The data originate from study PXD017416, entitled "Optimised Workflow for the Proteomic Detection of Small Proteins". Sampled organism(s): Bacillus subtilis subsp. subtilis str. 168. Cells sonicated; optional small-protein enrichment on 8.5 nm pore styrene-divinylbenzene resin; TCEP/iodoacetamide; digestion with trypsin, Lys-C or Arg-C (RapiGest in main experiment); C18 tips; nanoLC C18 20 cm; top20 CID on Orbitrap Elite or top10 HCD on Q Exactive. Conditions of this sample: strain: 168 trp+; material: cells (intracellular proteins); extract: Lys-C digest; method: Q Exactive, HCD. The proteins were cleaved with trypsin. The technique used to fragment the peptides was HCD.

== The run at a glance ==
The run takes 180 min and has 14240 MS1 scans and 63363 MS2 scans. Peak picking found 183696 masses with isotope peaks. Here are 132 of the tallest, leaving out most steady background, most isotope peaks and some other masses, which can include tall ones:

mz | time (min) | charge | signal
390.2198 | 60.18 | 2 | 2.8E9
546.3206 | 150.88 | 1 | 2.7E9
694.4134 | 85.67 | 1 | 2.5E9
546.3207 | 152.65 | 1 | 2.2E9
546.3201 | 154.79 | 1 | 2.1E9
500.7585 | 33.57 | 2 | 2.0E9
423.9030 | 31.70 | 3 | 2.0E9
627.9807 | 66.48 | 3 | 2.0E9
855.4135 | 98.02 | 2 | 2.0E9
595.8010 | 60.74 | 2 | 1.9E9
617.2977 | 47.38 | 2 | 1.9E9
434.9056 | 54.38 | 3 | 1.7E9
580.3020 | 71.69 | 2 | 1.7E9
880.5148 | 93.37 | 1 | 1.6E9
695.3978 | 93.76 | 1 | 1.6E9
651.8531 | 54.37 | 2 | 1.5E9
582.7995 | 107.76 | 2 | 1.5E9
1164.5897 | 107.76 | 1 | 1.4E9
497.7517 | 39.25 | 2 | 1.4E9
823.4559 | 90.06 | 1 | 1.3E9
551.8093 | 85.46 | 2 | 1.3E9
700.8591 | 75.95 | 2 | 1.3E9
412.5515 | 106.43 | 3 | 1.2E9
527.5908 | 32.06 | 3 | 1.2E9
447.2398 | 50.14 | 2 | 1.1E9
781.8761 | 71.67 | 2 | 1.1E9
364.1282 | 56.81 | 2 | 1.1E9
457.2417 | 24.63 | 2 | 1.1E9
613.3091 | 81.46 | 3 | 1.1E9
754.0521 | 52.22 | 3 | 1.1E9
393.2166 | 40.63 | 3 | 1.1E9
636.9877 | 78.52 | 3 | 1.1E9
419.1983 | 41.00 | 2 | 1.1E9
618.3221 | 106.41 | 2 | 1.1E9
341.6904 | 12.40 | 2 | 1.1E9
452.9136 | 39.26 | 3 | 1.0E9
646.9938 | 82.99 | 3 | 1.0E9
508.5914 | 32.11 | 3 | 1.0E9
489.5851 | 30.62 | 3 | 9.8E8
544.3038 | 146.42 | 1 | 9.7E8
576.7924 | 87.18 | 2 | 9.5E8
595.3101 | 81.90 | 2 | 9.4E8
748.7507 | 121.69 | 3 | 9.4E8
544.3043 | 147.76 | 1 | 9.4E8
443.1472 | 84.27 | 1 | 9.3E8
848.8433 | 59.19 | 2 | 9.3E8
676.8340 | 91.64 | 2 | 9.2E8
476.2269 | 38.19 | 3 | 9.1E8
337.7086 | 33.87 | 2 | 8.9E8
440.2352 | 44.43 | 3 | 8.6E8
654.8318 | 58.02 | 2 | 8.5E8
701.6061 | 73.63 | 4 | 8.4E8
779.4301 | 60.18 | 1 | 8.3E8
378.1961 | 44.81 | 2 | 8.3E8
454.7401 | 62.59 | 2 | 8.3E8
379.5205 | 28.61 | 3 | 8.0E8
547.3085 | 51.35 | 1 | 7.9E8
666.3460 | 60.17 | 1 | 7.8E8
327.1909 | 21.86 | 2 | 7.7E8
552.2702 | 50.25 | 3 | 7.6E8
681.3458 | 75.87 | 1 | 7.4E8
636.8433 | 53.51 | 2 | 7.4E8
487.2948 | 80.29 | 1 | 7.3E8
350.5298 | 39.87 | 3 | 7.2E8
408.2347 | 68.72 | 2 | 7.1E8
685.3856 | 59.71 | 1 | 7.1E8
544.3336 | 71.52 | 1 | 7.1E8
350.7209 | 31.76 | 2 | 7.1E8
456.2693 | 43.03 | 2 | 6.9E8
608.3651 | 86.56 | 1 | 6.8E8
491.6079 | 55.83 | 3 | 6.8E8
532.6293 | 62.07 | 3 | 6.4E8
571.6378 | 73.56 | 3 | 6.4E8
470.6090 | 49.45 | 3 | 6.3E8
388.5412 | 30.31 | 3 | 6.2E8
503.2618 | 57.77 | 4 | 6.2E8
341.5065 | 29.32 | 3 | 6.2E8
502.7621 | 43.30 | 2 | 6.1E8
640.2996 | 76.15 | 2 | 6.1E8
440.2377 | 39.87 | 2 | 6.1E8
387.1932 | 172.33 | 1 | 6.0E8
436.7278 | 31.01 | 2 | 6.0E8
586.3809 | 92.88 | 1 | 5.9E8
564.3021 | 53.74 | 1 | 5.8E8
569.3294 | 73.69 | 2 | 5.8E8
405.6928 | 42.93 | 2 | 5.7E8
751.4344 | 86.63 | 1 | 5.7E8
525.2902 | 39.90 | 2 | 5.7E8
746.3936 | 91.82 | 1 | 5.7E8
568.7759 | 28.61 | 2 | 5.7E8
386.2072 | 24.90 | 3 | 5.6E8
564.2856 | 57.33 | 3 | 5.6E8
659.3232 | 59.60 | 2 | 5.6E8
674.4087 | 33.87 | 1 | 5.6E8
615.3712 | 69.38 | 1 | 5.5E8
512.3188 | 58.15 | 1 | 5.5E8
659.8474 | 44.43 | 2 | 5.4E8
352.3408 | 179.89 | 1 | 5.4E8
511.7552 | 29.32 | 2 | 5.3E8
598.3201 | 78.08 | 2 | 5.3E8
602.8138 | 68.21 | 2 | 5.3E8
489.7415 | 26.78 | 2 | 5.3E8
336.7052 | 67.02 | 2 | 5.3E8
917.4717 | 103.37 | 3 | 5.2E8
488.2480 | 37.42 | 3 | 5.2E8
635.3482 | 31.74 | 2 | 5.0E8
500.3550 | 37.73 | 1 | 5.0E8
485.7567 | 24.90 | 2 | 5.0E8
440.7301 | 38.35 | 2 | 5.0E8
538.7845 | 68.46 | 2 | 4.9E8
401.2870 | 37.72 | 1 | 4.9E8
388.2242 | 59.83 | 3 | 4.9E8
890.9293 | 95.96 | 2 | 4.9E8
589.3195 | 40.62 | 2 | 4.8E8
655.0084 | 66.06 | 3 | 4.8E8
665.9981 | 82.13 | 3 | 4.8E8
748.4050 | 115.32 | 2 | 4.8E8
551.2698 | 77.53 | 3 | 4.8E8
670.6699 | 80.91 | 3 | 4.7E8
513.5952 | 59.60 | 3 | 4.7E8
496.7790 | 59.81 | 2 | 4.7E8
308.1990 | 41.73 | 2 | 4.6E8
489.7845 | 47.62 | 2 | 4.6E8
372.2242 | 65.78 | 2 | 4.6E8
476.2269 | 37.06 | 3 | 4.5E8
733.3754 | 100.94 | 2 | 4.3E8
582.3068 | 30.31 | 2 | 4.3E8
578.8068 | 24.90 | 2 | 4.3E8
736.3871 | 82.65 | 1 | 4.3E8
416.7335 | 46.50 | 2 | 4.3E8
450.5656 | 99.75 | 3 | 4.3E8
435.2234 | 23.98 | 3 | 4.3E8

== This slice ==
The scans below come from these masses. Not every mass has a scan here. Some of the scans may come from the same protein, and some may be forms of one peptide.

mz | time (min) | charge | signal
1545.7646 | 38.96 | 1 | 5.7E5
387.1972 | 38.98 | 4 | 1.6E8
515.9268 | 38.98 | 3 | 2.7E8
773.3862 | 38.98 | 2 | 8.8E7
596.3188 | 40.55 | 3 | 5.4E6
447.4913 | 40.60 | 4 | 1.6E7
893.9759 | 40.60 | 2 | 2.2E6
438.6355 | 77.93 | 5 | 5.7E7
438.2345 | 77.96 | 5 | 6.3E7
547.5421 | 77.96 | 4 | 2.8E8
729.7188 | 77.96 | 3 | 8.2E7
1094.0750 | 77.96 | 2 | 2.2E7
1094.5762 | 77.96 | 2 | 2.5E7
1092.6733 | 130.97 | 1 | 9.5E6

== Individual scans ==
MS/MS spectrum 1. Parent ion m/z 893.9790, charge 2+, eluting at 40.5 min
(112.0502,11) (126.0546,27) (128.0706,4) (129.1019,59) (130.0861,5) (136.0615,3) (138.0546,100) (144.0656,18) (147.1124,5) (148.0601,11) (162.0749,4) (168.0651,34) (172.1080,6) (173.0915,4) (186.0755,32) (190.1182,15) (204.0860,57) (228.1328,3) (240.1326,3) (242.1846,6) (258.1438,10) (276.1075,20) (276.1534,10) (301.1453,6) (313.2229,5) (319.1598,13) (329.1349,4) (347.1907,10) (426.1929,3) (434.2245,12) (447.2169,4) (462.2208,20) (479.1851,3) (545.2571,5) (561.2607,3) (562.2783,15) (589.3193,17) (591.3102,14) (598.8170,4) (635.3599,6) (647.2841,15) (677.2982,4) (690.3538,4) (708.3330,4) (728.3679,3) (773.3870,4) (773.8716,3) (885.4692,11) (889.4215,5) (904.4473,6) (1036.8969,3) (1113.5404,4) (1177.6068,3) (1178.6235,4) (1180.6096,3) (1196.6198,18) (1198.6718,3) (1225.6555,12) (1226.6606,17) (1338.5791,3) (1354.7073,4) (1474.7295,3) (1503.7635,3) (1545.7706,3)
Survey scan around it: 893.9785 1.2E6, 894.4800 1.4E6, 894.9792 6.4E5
Leading candidate: LKAYDHRILDQSAEK
Posterior probability: 99%
What each peak is:
147.1124: y(1)
276.1534: y(2)
347.1907: y(3)
434.2245: y(4)
562.2783: y(5)
677.2982: y(6)
1196.6198: y(10)
598.8170: y(10)^2
1474.7295: y(12)
1545.7706: y(13)
773.3870: y(13)^2
242.1846: b(2)
313.2229: b(3)
591.3102: b(5)
728.3679: b(6)
1225.6555: b(10)
129.1019: y(1)-H2O
130.0861: y(1)-NH3
258.1438: y(2)-H2O
545.2571: y(5)-NH3
1178.6235: y(10)-H2O
885.4692: parent-NH3^2
1226.6606: b(10)+i

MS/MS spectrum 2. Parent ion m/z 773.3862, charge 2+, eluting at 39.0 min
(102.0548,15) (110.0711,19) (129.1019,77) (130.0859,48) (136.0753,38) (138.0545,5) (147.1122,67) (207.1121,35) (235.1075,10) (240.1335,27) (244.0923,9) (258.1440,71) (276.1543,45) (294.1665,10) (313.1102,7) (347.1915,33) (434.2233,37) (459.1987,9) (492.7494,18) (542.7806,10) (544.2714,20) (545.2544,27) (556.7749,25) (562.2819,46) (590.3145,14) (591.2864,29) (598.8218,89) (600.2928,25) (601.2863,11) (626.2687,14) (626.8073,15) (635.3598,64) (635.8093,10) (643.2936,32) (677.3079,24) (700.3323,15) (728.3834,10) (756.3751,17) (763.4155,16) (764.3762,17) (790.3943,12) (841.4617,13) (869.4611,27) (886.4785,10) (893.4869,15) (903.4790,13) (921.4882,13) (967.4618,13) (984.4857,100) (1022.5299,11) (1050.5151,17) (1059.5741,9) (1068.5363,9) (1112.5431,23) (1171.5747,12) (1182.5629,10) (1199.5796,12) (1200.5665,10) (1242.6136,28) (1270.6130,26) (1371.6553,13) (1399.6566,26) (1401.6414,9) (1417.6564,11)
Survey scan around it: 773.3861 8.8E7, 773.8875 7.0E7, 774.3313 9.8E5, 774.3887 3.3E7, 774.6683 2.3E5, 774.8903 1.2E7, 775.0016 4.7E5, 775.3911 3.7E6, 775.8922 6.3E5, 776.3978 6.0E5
Compared with scan 1, this peptide measures about 241.19 Da lighter. Shared peaks include that scan's y(1), y(2), y(3), y(4), y(5), y(6) and y(10)^2. Shifted by that mass: that scan's b(10) to 984.4857 (b(8) here).
Leading candidate: AYDHRILDQSAEK
Posterior probability: 99%
What each peak is:
147.1122: y(1)
276.1543: y(2)
347.1915: y(3)
434.2233: y(4)
562.2819: y(5)
677.3079: y(6)
790.3943: y(7)
903.4790: y(8)
1059.5741: y(9)
598.8218: y(10)^2
235.1075: b(2)
643.2936: b(5)
756.3751: b(6)
869.4611: b(7)
984.4857: b(8)
492.7494: b(8)^2
1112.5431: b(9)
556.7749: b(9)^2
1199.5796: b(10)
600.2928: b(10)^2
1270.6130: b(11)
635.8093: b(11)^2
1399.6566: b(12)
700.3323: b(12)^2
129.1019: y(1)-H2O
130.0859: y(1)-NH3
258.1440: y(2)-H2O
544.2714: y(5)-H2O
545.2544: y(5)-NH3
626.2687: b(5)-NH3
967.4618: b(8)-NH3
591.2864: b(10)-H2O^2
626.8073: b(11)-H2O^2
207.1121: a(2)
728.3834: a(6)
841.4617: a(7)
1171.5747: a(10)
1242.6136: a(11)
1371.6553: a(12)
764.3762: parent-H2O^2
244.0923: int DQ
294.1665: int HR
102.0548: Imm-E
110.0711: Imm-H
136.0753: Imm-Y

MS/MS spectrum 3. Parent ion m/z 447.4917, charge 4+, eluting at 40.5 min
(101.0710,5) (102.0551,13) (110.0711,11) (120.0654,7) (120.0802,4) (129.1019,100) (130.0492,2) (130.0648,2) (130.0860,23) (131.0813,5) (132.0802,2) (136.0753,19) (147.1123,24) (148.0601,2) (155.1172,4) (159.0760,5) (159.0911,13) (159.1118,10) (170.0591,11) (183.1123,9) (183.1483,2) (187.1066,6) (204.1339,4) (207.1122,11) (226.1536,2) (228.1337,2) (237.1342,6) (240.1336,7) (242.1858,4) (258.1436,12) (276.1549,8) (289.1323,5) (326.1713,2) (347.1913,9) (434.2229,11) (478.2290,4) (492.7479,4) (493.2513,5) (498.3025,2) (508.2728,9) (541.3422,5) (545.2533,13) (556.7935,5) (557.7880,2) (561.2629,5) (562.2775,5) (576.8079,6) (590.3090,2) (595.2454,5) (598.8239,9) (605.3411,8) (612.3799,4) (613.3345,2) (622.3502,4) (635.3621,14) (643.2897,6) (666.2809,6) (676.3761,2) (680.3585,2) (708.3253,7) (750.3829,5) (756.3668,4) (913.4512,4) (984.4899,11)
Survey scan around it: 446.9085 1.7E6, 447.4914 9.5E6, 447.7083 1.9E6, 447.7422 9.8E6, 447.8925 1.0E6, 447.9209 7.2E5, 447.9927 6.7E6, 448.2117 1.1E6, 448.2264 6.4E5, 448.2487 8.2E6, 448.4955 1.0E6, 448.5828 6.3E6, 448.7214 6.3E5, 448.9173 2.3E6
Same neutral mass as scan 1, at another charge and at about the same time. The peaks in common include that scan's b(2), y(1), y(2), y(3), y(4), y(5) and y(10)^2.
Leading candidate: LKAYDHRILDQSAEK
Posterior probability: 99%
What each peak is:
147.1123: y(1)
276.1549: y(2)
347.1913: y(3)
434.2229: y(4)
562.2775: y(5)
598.8239: y(10)^2
242.1858: b(2)
613.3345: b(10)^2
129.1019: y(1)-H2O
130.0860: y(1)-NH3
258.1436: y(2)-H2O
545.2533: y(5)-NH3
590.3090: y(10)-NH3^2
478.2290: int KAYD
498.3025: int RILD
101.0710: Imm-Q
102.0551: Imm-E
110.0711: Imm-H
136.0753: Imm-Y

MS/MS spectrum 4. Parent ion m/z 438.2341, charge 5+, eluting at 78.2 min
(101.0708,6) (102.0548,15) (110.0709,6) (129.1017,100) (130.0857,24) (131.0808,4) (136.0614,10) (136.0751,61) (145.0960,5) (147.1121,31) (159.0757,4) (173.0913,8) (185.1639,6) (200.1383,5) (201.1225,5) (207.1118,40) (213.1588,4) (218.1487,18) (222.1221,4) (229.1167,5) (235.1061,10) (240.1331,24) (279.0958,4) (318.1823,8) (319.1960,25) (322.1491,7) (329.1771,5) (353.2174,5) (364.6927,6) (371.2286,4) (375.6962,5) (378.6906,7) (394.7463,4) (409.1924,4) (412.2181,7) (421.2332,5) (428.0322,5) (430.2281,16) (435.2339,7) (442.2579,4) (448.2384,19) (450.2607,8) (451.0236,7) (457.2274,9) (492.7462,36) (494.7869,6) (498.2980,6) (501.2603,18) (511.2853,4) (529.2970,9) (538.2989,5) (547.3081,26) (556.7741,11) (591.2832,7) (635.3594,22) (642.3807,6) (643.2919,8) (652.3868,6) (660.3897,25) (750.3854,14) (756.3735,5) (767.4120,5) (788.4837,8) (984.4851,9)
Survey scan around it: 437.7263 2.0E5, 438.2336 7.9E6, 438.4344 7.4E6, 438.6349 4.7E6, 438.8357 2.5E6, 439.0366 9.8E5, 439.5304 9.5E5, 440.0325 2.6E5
Against scan 2, this peptide measures about 641.38 Da heavier. The peaks in common include scan 2's b(2), b(5), b(6), b(8), b(8)^2, b(9)^2 and y(1).
Leading candidate: AYDHRILDQSAEKIVETAK
Posterior probability: 99%
What each peak is:
147.1121: y(1)
218.1487: y(2)
319.1960: y(3)
448.2384: y(4)
547.3081: y(5)
660.3897: y(6)
788.4837: y(7)
394.7463: y(7)^2
494.7869: y(9)^2
538.2989: y(10)^2
235.1061: b(2)
643.2919: b(5)
322.1491: b(5)^2
756.3735: b(6)
378.6906: b(6)^2
435.2339: b(7)^2
984.4851: b(8)
492.7462: b(8)^2
556.7741: b(9)^2
129.1017: y(1)-H2O
130.0857: y(1)-NH3
200.1383: y(2)-H2O
201.1225: y(2)-NH3
430.2281: y(4)-H2O
529.2970: y(5)-H2O
642.3807: y(6)-H2O
450.2607: y(8)-H2O^2
591.2832: b(10)-H2O^2
207.1118: a(2)
131.0808: int SA-CO
145.0960: int TA-CO
159.0757: int SA
173.0913: int TA
185.1639: int IV-CO
213.1588: int IV
229.1167: int LD
279.0958: int YD
353.2174: int EKI-H2O
371.2286: int EKI
409.1924: int DHR
498.2980: int RILD
101.0708: Imm-Q
102.0548: Imm-E
110.0709: Imm-H
136.0751: Imm-Y

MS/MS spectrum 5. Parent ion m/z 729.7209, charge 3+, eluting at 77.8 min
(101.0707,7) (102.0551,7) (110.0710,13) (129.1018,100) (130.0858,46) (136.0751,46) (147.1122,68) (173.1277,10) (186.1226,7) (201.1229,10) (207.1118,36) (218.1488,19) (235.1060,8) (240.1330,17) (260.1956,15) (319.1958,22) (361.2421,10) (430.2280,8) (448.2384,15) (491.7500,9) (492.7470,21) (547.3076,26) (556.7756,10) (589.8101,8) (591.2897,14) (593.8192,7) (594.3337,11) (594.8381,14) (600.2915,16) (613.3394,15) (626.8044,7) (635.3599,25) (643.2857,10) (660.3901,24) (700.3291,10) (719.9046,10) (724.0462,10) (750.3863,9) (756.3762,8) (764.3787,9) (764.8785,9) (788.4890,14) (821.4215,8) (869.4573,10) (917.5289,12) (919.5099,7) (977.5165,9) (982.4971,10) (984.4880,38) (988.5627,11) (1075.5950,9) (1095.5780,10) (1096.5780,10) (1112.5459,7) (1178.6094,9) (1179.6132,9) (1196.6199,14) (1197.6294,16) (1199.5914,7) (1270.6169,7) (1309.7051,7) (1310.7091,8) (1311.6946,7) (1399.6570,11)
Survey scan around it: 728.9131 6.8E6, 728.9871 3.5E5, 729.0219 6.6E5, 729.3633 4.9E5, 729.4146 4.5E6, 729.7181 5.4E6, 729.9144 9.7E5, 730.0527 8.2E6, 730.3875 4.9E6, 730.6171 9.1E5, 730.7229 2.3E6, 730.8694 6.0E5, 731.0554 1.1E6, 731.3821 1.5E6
Same neutral mass as scan 4, in a different charge state and at about the same time. The peaks in common include that scan's b(9)^2, y(1), y(2), y(3), y(4), y(5), y(6) and y(7).
Leading candidate: AYDHRILDQSAEKIVETAK
Posterior probability: 99%
What each peak is:
147.1122: y(1)
218.1488: y(2)
319.1958: y(3)
448.2384: y(4)
547.3076: y(5)
660.3901: y(6)
788.4890: y(7)
917.5289: y(8)
988.5627: y(9)
1075.5950: y(10)
919.5099: y(16)^2
613.3394: y(16)^3
235.1060: b(2)
643.2857: b(5)
756.3762: b(6)
869.4573: b(7)
984.4880: b(8)
492.7470: b(8)^2
1112.5459: b(9)
556.7756: b(9)^2
600.2915: b(10)^2
1270.6169: b(11)
1399.6570: b(12)
700.3291: b(12)^2
764.3787: b(13)^2
129.1018: y(1)-H2O
130.0858: y(1)-NH3
201.1229: y(2)-NH3
430.2280: y(4)-H2O
593.8192: y(11)-NH3^2
591.2897: b(10)-H2O^2
626.8044: b(11)-H2O^2
207.1118: a(2)
724.0462: parent-NH3^3
101.0707: Imm-Q
102.0551: Imm-E
110.0710: Imm-H
136.0751: Imm-Y
764.8785: b(13)^2+i

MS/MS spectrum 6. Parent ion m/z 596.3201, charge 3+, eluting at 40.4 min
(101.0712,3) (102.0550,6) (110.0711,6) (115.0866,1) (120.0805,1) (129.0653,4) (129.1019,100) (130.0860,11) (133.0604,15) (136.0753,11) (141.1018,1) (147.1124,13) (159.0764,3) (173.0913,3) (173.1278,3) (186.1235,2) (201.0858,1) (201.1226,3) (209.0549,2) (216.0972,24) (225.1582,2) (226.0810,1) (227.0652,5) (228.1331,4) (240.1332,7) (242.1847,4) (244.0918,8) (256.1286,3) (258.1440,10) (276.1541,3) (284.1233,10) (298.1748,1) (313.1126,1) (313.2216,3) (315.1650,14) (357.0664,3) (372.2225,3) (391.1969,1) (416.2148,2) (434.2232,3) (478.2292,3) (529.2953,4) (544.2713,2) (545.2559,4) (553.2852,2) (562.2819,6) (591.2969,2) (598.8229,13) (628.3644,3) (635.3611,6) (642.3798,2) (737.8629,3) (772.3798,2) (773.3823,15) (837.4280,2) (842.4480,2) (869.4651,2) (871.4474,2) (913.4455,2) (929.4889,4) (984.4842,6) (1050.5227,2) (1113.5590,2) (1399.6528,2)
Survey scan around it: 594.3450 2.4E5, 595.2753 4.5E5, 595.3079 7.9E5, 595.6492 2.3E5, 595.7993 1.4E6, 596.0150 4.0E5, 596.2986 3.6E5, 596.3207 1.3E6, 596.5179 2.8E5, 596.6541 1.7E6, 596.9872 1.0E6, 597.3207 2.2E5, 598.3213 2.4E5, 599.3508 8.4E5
The same neutral mass as scan 3, in a different charge state and at about the same time. The peaks in common include scan 3's b(2), y(1), y(2), y(4), y(5) and y(10)^2.
Leading candidate: LKAYDHRILDQSAEK
Posterior probability: 99%
What each peak is:
147.1124: y(1)
276.1541: y(2)
434.2232: y(4)
562.2819: y(5)
598.8229: y(10)^2
737.8629: y(12)^2
773.3823: y(13)^2
837.4280: y(14)^2
242.1847: b(2)
313.2216: b(3)
129.1019: y(1)-H2O
130.0860: y(1)-NH3
258.1440: y(2)-H2O
416.2148: y(4)-H2O
544.2713: y(5)-H2O
545.2559: y(5)-NH3
772.3798: y(7)-H2O
225.1582: b(2)-NH3
478.2292: int KAYD
101.0712: Imm-Q
102.0550: Imm-E
110.0711: Imm-H
136.0753: Imm-Y

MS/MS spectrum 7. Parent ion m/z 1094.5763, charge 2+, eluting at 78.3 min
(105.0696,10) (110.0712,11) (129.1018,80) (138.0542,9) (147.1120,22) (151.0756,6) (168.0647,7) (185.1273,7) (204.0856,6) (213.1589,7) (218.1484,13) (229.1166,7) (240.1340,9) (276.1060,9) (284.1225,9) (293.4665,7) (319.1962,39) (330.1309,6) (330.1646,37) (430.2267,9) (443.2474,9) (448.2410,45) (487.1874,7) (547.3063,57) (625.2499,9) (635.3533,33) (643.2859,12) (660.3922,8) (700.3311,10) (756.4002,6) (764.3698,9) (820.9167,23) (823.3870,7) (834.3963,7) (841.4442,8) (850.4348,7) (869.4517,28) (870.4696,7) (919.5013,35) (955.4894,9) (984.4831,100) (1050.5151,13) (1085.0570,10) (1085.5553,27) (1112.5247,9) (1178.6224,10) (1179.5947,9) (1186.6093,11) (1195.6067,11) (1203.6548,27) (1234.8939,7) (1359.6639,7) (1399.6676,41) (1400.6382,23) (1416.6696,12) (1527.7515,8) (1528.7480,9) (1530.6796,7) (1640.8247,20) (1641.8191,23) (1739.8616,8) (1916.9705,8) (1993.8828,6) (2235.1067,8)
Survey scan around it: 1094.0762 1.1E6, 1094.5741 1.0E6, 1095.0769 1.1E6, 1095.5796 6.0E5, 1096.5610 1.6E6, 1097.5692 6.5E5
Leading candidate: AYDHRILDQSAEKIVETAK as its M+1 isotope
Posterior probability: 99%
What each peak is:
147.1120: y(1)
218.1484: y(2)
319.1962: y(3)
448.2410: y(4)
547.3063: y(5)
660.3922: y(6)
1203.6548: y(11)
919.5013: y(16)^2
487.1874: b(4)
643.2859: b(5)
869.4517: b(7)
984.4831: b(8)
1112.5247: b(9)
1399.6676: b(12)
700.3311: b(12)^2
1527.7515: b(13)
764.3698: b(13)^2
1640.8247: b(14)
820.9167: b(14)^2
870.4696: b(15)^2
129.1018: y(1)-H2O
430.2267: y(4)-H2O
1186.6093: y(11)-NH3
1085.0570: parent-H2O^2
1085.5553: parent-NH3^2
213.1589: int IV
229.1166: int LD
330.1646: int VET
443.2474: int IVET
110.0712: Imm-H
1528.7480: b(13)+i
1641.8191: b(14)+i

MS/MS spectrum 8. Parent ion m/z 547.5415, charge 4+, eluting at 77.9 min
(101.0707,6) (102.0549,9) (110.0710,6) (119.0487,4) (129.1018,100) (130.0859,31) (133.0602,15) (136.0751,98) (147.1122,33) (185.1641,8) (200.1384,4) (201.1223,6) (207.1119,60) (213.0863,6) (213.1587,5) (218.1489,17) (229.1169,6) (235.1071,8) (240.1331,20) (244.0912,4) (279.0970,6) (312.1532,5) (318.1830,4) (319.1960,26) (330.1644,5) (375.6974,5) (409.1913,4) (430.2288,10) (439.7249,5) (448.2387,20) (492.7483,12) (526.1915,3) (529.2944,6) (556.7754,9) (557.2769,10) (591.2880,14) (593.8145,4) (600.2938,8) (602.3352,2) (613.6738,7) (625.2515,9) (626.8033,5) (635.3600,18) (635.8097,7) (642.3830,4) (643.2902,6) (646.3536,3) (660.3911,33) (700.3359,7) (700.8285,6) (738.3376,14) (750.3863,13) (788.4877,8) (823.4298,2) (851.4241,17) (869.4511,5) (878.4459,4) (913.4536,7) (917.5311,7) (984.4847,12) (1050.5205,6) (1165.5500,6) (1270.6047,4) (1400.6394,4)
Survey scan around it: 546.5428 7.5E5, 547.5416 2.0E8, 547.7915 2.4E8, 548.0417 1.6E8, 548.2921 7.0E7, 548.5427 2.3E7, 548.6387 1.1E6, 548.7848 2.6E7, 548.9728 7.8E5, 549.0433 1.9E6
The same neutral mass as scan 4, in a different charge state and at about the same time. The peaks in common include scan 4's b(8)^2, b(9)^2, y(1), y(2), y(3), y(4), y(6) and y(7).
Leading candidate: AYDHRILDQSAEKIVETAK
Posterior probability: 99%
What each peak is:
147.1122: y(1)
218.1489: y(2)
319.1960: y(3)
448.2387: y(4)
660.3911: y(6)
788.4877: y(7)
917.5311: y(8)
602.3352: y(11)^2
235.1071: b(2)
643.2902: b(5)
869.4511: b(7)
984.4847: b(8)
492.7483: b(8)^2
556.7754: b(9)^2
600.2938: b(10)^2
1270.6047: b(11)
635.8097: b(11)^2
700.3359: b(12)^2
129.1018: y(1)-H2O
130.0859: y(1)-NH3
200.1384: y(2)-H2O
201.1223: y(2)-NH3
430.2288: y(4)-H2O
529.2944: y(5)-H2O
642.3830: y(6)-H2O
593.8145: y(11)-NH3^2
591.2880: b(10)-H2O^2
626.8033: b(11)-H2O^2
207.1119: a(2)
185.1641: int IV-CO
213.1587: int IV
229.1169: int LD
244.0912: int DQ
279.0970: int YD
312.1532: int VET-H2O
330.1644: int VET
409.1913: int DHR
101.0707: Imm-Q
102.0549: Imm-E
110.0710: Imm-H
136.0751: Imm-Y
557.2769: b(9)^2+i

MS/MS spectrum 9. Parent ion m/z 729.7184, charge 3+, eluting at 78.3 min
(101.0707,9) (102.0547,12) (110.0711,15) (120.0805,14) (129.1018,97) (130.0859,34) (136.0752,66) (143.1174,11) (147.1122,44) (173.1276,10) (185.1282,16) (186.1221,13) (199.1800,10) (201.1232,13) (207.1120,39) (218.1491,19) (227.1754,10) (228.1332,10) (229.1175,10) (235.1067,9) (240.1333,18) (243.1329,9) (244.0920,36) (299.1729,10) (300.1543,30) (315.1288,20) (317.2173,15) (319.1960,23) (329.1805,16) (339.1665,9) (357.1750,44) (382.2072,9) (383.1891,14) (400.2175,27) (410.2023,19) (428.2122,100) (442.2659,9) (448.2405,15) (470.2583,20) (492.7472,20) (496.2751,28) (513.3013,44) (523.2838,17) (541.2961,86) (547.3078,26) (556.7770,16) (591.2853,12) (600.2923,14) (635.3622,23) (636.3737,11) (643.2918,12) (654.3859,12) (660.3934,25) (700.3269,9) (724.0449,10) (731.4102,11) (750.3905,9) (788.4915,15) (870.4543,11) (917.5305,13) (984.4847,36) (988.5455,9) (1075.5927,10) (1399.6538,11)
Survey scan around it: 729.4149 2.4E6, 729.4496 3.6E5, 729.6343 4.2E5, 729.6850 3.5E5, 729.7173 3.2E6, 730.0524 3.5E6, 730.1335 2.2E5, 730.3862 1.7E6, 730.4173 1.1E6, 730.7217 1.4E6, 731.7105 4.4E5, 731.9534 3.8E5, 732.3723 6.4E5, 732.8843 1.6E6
The same neutral mass as scan 4, in a different charge state and at about the same time. Recurring here: that scan's b(9)^2, y(1), y(2), y(3), y(4), y(5), y(6) and y(7).
Leading candidate: AYDHRILDQSAEKIVETAK
Posterior probability: 99%
What each peak is:
147.1122: y(1)
218.1491: y(2)
319.1960: y(3)
448.2405: y(4)
547.3078: y(5)
660.3934: y(6)
788.4915: y(7)
917.5305: y(8)
1075.5927: y(10)
235.1067: b(2)
643.2918: b(5)
984.4847: b(8)
492.7472: b(8)^2
556.7770: b(9)^2
600.2923: b(10)^2
1399.6538: b(12)
700.3269: b(12)^2
870.4543: b(15)^2
129.1018: y(1)-H2O
130.0859: y(1)-NH3
201.1232: y(2)-NH3
591.2853: b(10)-H2O^2
207.1120: a(2)
724.0449: parent-NH3^3
329.1805: int AEK
357.1750: int LDQ
442.2659: int AEKI
470.2583: int ILDQ
101.0707: Imm-Q
102.0547: Imm-E
110.0711: Imm-H
136.0752: Imm-Y

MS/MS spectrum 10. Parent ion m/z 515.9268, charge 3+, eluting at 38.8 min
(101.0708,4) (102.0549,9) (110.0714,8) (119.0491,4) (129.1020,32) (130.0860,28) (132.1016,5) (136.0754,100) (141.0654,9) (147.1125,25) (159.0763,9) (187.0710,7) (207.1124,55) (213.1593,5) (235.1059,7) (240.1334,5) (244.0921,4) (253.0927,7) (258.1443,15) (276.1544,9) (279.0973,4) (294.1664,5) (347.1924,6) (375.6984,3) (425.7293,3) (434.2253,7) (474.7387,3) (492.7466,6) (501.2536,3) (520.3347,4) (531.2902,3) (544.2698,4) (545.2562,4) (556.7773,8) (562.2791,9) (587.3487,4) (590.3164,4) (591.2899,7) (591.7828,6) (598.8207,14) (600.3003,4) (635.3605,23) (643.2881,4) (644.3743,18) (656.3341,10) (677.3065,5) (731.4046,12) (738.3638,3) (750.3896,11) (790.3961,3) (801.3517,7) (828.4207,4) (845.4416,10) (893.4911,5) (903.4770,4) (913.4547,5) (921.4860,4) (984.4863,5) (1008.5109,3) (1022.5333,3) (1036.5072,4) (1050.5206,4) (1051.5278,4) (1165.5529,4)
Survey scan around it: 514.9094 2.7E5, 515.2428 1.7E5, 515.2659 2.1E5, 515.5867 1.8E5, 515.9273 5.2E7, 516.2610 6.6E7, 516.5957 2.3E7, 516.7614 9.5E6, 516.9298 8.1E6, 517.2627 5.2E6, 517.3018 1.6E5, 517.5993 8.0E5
Same neutral mass as scan 2, at another charge and at about the same time. Recurring here: scan 2's y(2), y(3), y(4), y(5), y(6), y(7), y(8) and y(10)^2.
Leading candidate: AYDHRILDQSAEK
Posterior probability: 99%
What each peak is:
147.1125: y(1)
276.1544: y(2)
347.1924: y(3)
434.2253: y(4)
562.2791: y(5)
677.3065: y(6)
790.3961: y(7)
903.4770: y(8)
598.8207: y(10)^2
656.3341: y(11)^2
235.1059: b(2)
643.2881: b(5)
984.4863: b(8)
492.7466: b(8)^2
556.7773: b(9)^2
600.3003: b(10)^2
129.1020: y(1)-H2O
130.0860: y(1)-NH3
258.1443: y(2)-H2O
544.2698: y(5)-H2O
545.2562: y(5)-NH3
590.3164: y(10)-NH3^2
738.3638: b(6)-H2O
591.2899: b(10)-H2O^2
591.7828: b(10)-NH3^2
207.1124: a(2)
141.0654: int SA-H2O
159.0763: int SA
244.0921: int DQ
253.0927: int DH
279.0973: int YD
294.1664: int HR
520.3347: int HRIL
101.0708: Imm-Q
102.0549: Imm-E
110.0714: Imm-H
136.0754: Imm-Y

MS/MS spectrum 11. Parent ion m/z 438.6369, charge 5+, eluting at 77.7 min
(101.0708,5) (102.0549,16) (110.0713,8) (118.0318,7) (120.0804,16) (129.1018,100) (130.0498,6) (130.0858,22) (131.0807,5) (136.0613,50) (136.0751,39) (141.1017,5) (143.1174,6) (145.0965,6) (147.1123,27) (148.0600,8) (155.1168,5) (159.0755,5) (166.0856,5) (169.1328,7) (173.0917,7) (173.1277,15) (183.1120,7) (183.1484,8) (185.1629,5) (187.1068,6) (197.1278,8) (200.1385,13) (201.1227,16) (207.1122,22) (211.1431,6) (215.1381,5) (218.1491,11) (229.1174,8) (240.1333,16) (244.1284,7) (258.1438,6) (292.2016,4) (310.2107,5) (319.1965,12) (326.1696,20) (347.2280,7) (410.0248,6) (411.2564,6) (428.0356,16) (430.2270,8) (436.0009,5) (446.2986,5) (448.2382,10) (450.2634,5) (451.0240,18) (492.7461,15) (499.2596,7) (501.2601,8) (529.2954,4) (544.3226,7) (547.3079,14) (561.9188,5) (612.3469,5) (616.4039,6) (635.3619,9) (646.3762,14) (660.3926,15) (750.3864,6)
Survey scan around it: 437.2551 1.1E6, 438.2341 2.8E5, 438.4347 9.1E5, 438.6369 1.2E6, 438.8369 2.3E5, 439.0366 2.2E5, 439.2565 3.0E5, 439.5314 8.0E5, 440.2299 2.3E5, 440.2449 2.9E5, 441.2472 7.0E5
Leading candidate: AYDHRILDQSAEKIVETAK as its M+2 isotope
Posterior probability: 90%
What each peak is:
147.1123: y(1)
218.1491: y(2)
319.1965: y(3)
448.2382: y(4)
547.3079: y(5)
660.3926: y(6)
492.7461: b(8)^2
129.1018: y(1)-H2O
130.0858: y(1)-NH3
200.1385: y(2)-H2O
201.1227: y(2)-NH3
430.2270: y(4)-H2O
529.2954: y(5)-H2O
450.2634: y(8)-H2O^2
207.1122: a(2)
101.0708: Imm-Q
102.0549: Imm-E
110.0713: Imm-H
136.0751: Imm-Y

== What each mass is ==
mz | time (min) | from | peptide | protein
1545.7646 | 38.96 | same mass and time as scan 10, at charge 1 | AYDHRILDQSAEK | rpsJ
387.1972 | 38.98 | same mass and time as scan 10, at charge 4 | AYDHRILDQSAEK | rpsJ
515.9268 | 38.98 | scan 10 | AYDHRILDQSAEK | rpsJ
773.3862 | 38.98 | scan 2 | AYDHRILDQSAEK | rpsJ
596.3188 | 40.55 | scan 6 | LKAYDHRILDQSAEK | rpsJ
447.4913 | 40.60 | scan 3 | LKAYDHRILDQSAEK | rpsJ
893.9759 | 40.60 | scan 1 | LKAYDHRILDQSAEK | rpsJ
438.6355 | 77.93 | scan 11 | AYDHRILDQSAEKIVETAK as its M+2 isotope | rpsJ
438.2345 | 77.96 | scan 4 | AYDHRILDQSAEKIVETAK | rpsJ
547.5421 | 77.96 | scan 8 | AYDHRILDQSAEKIVETAK | rpsJ
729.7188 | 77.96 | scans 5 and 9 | AYDHRILDQSAEKIVETAK | rpsJ
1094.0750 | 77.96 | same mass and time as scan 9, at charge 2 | AYDHRILDQSAEKIVETAK | rpsJ
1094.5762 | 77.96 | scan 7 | AYDHRILDQSAEKIVETAK as its M+1 isotope | rpsJ
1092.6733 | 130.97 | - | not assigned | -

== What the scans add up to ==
- Scans 1, 2, 3, 4, 5, 6, 7, 8, 9, 10 and 11: 3 peptides of Small ribosomal subunit protein uS10 (rpsJ, P21471). These scans cover residues 10-30 of its 102 residues.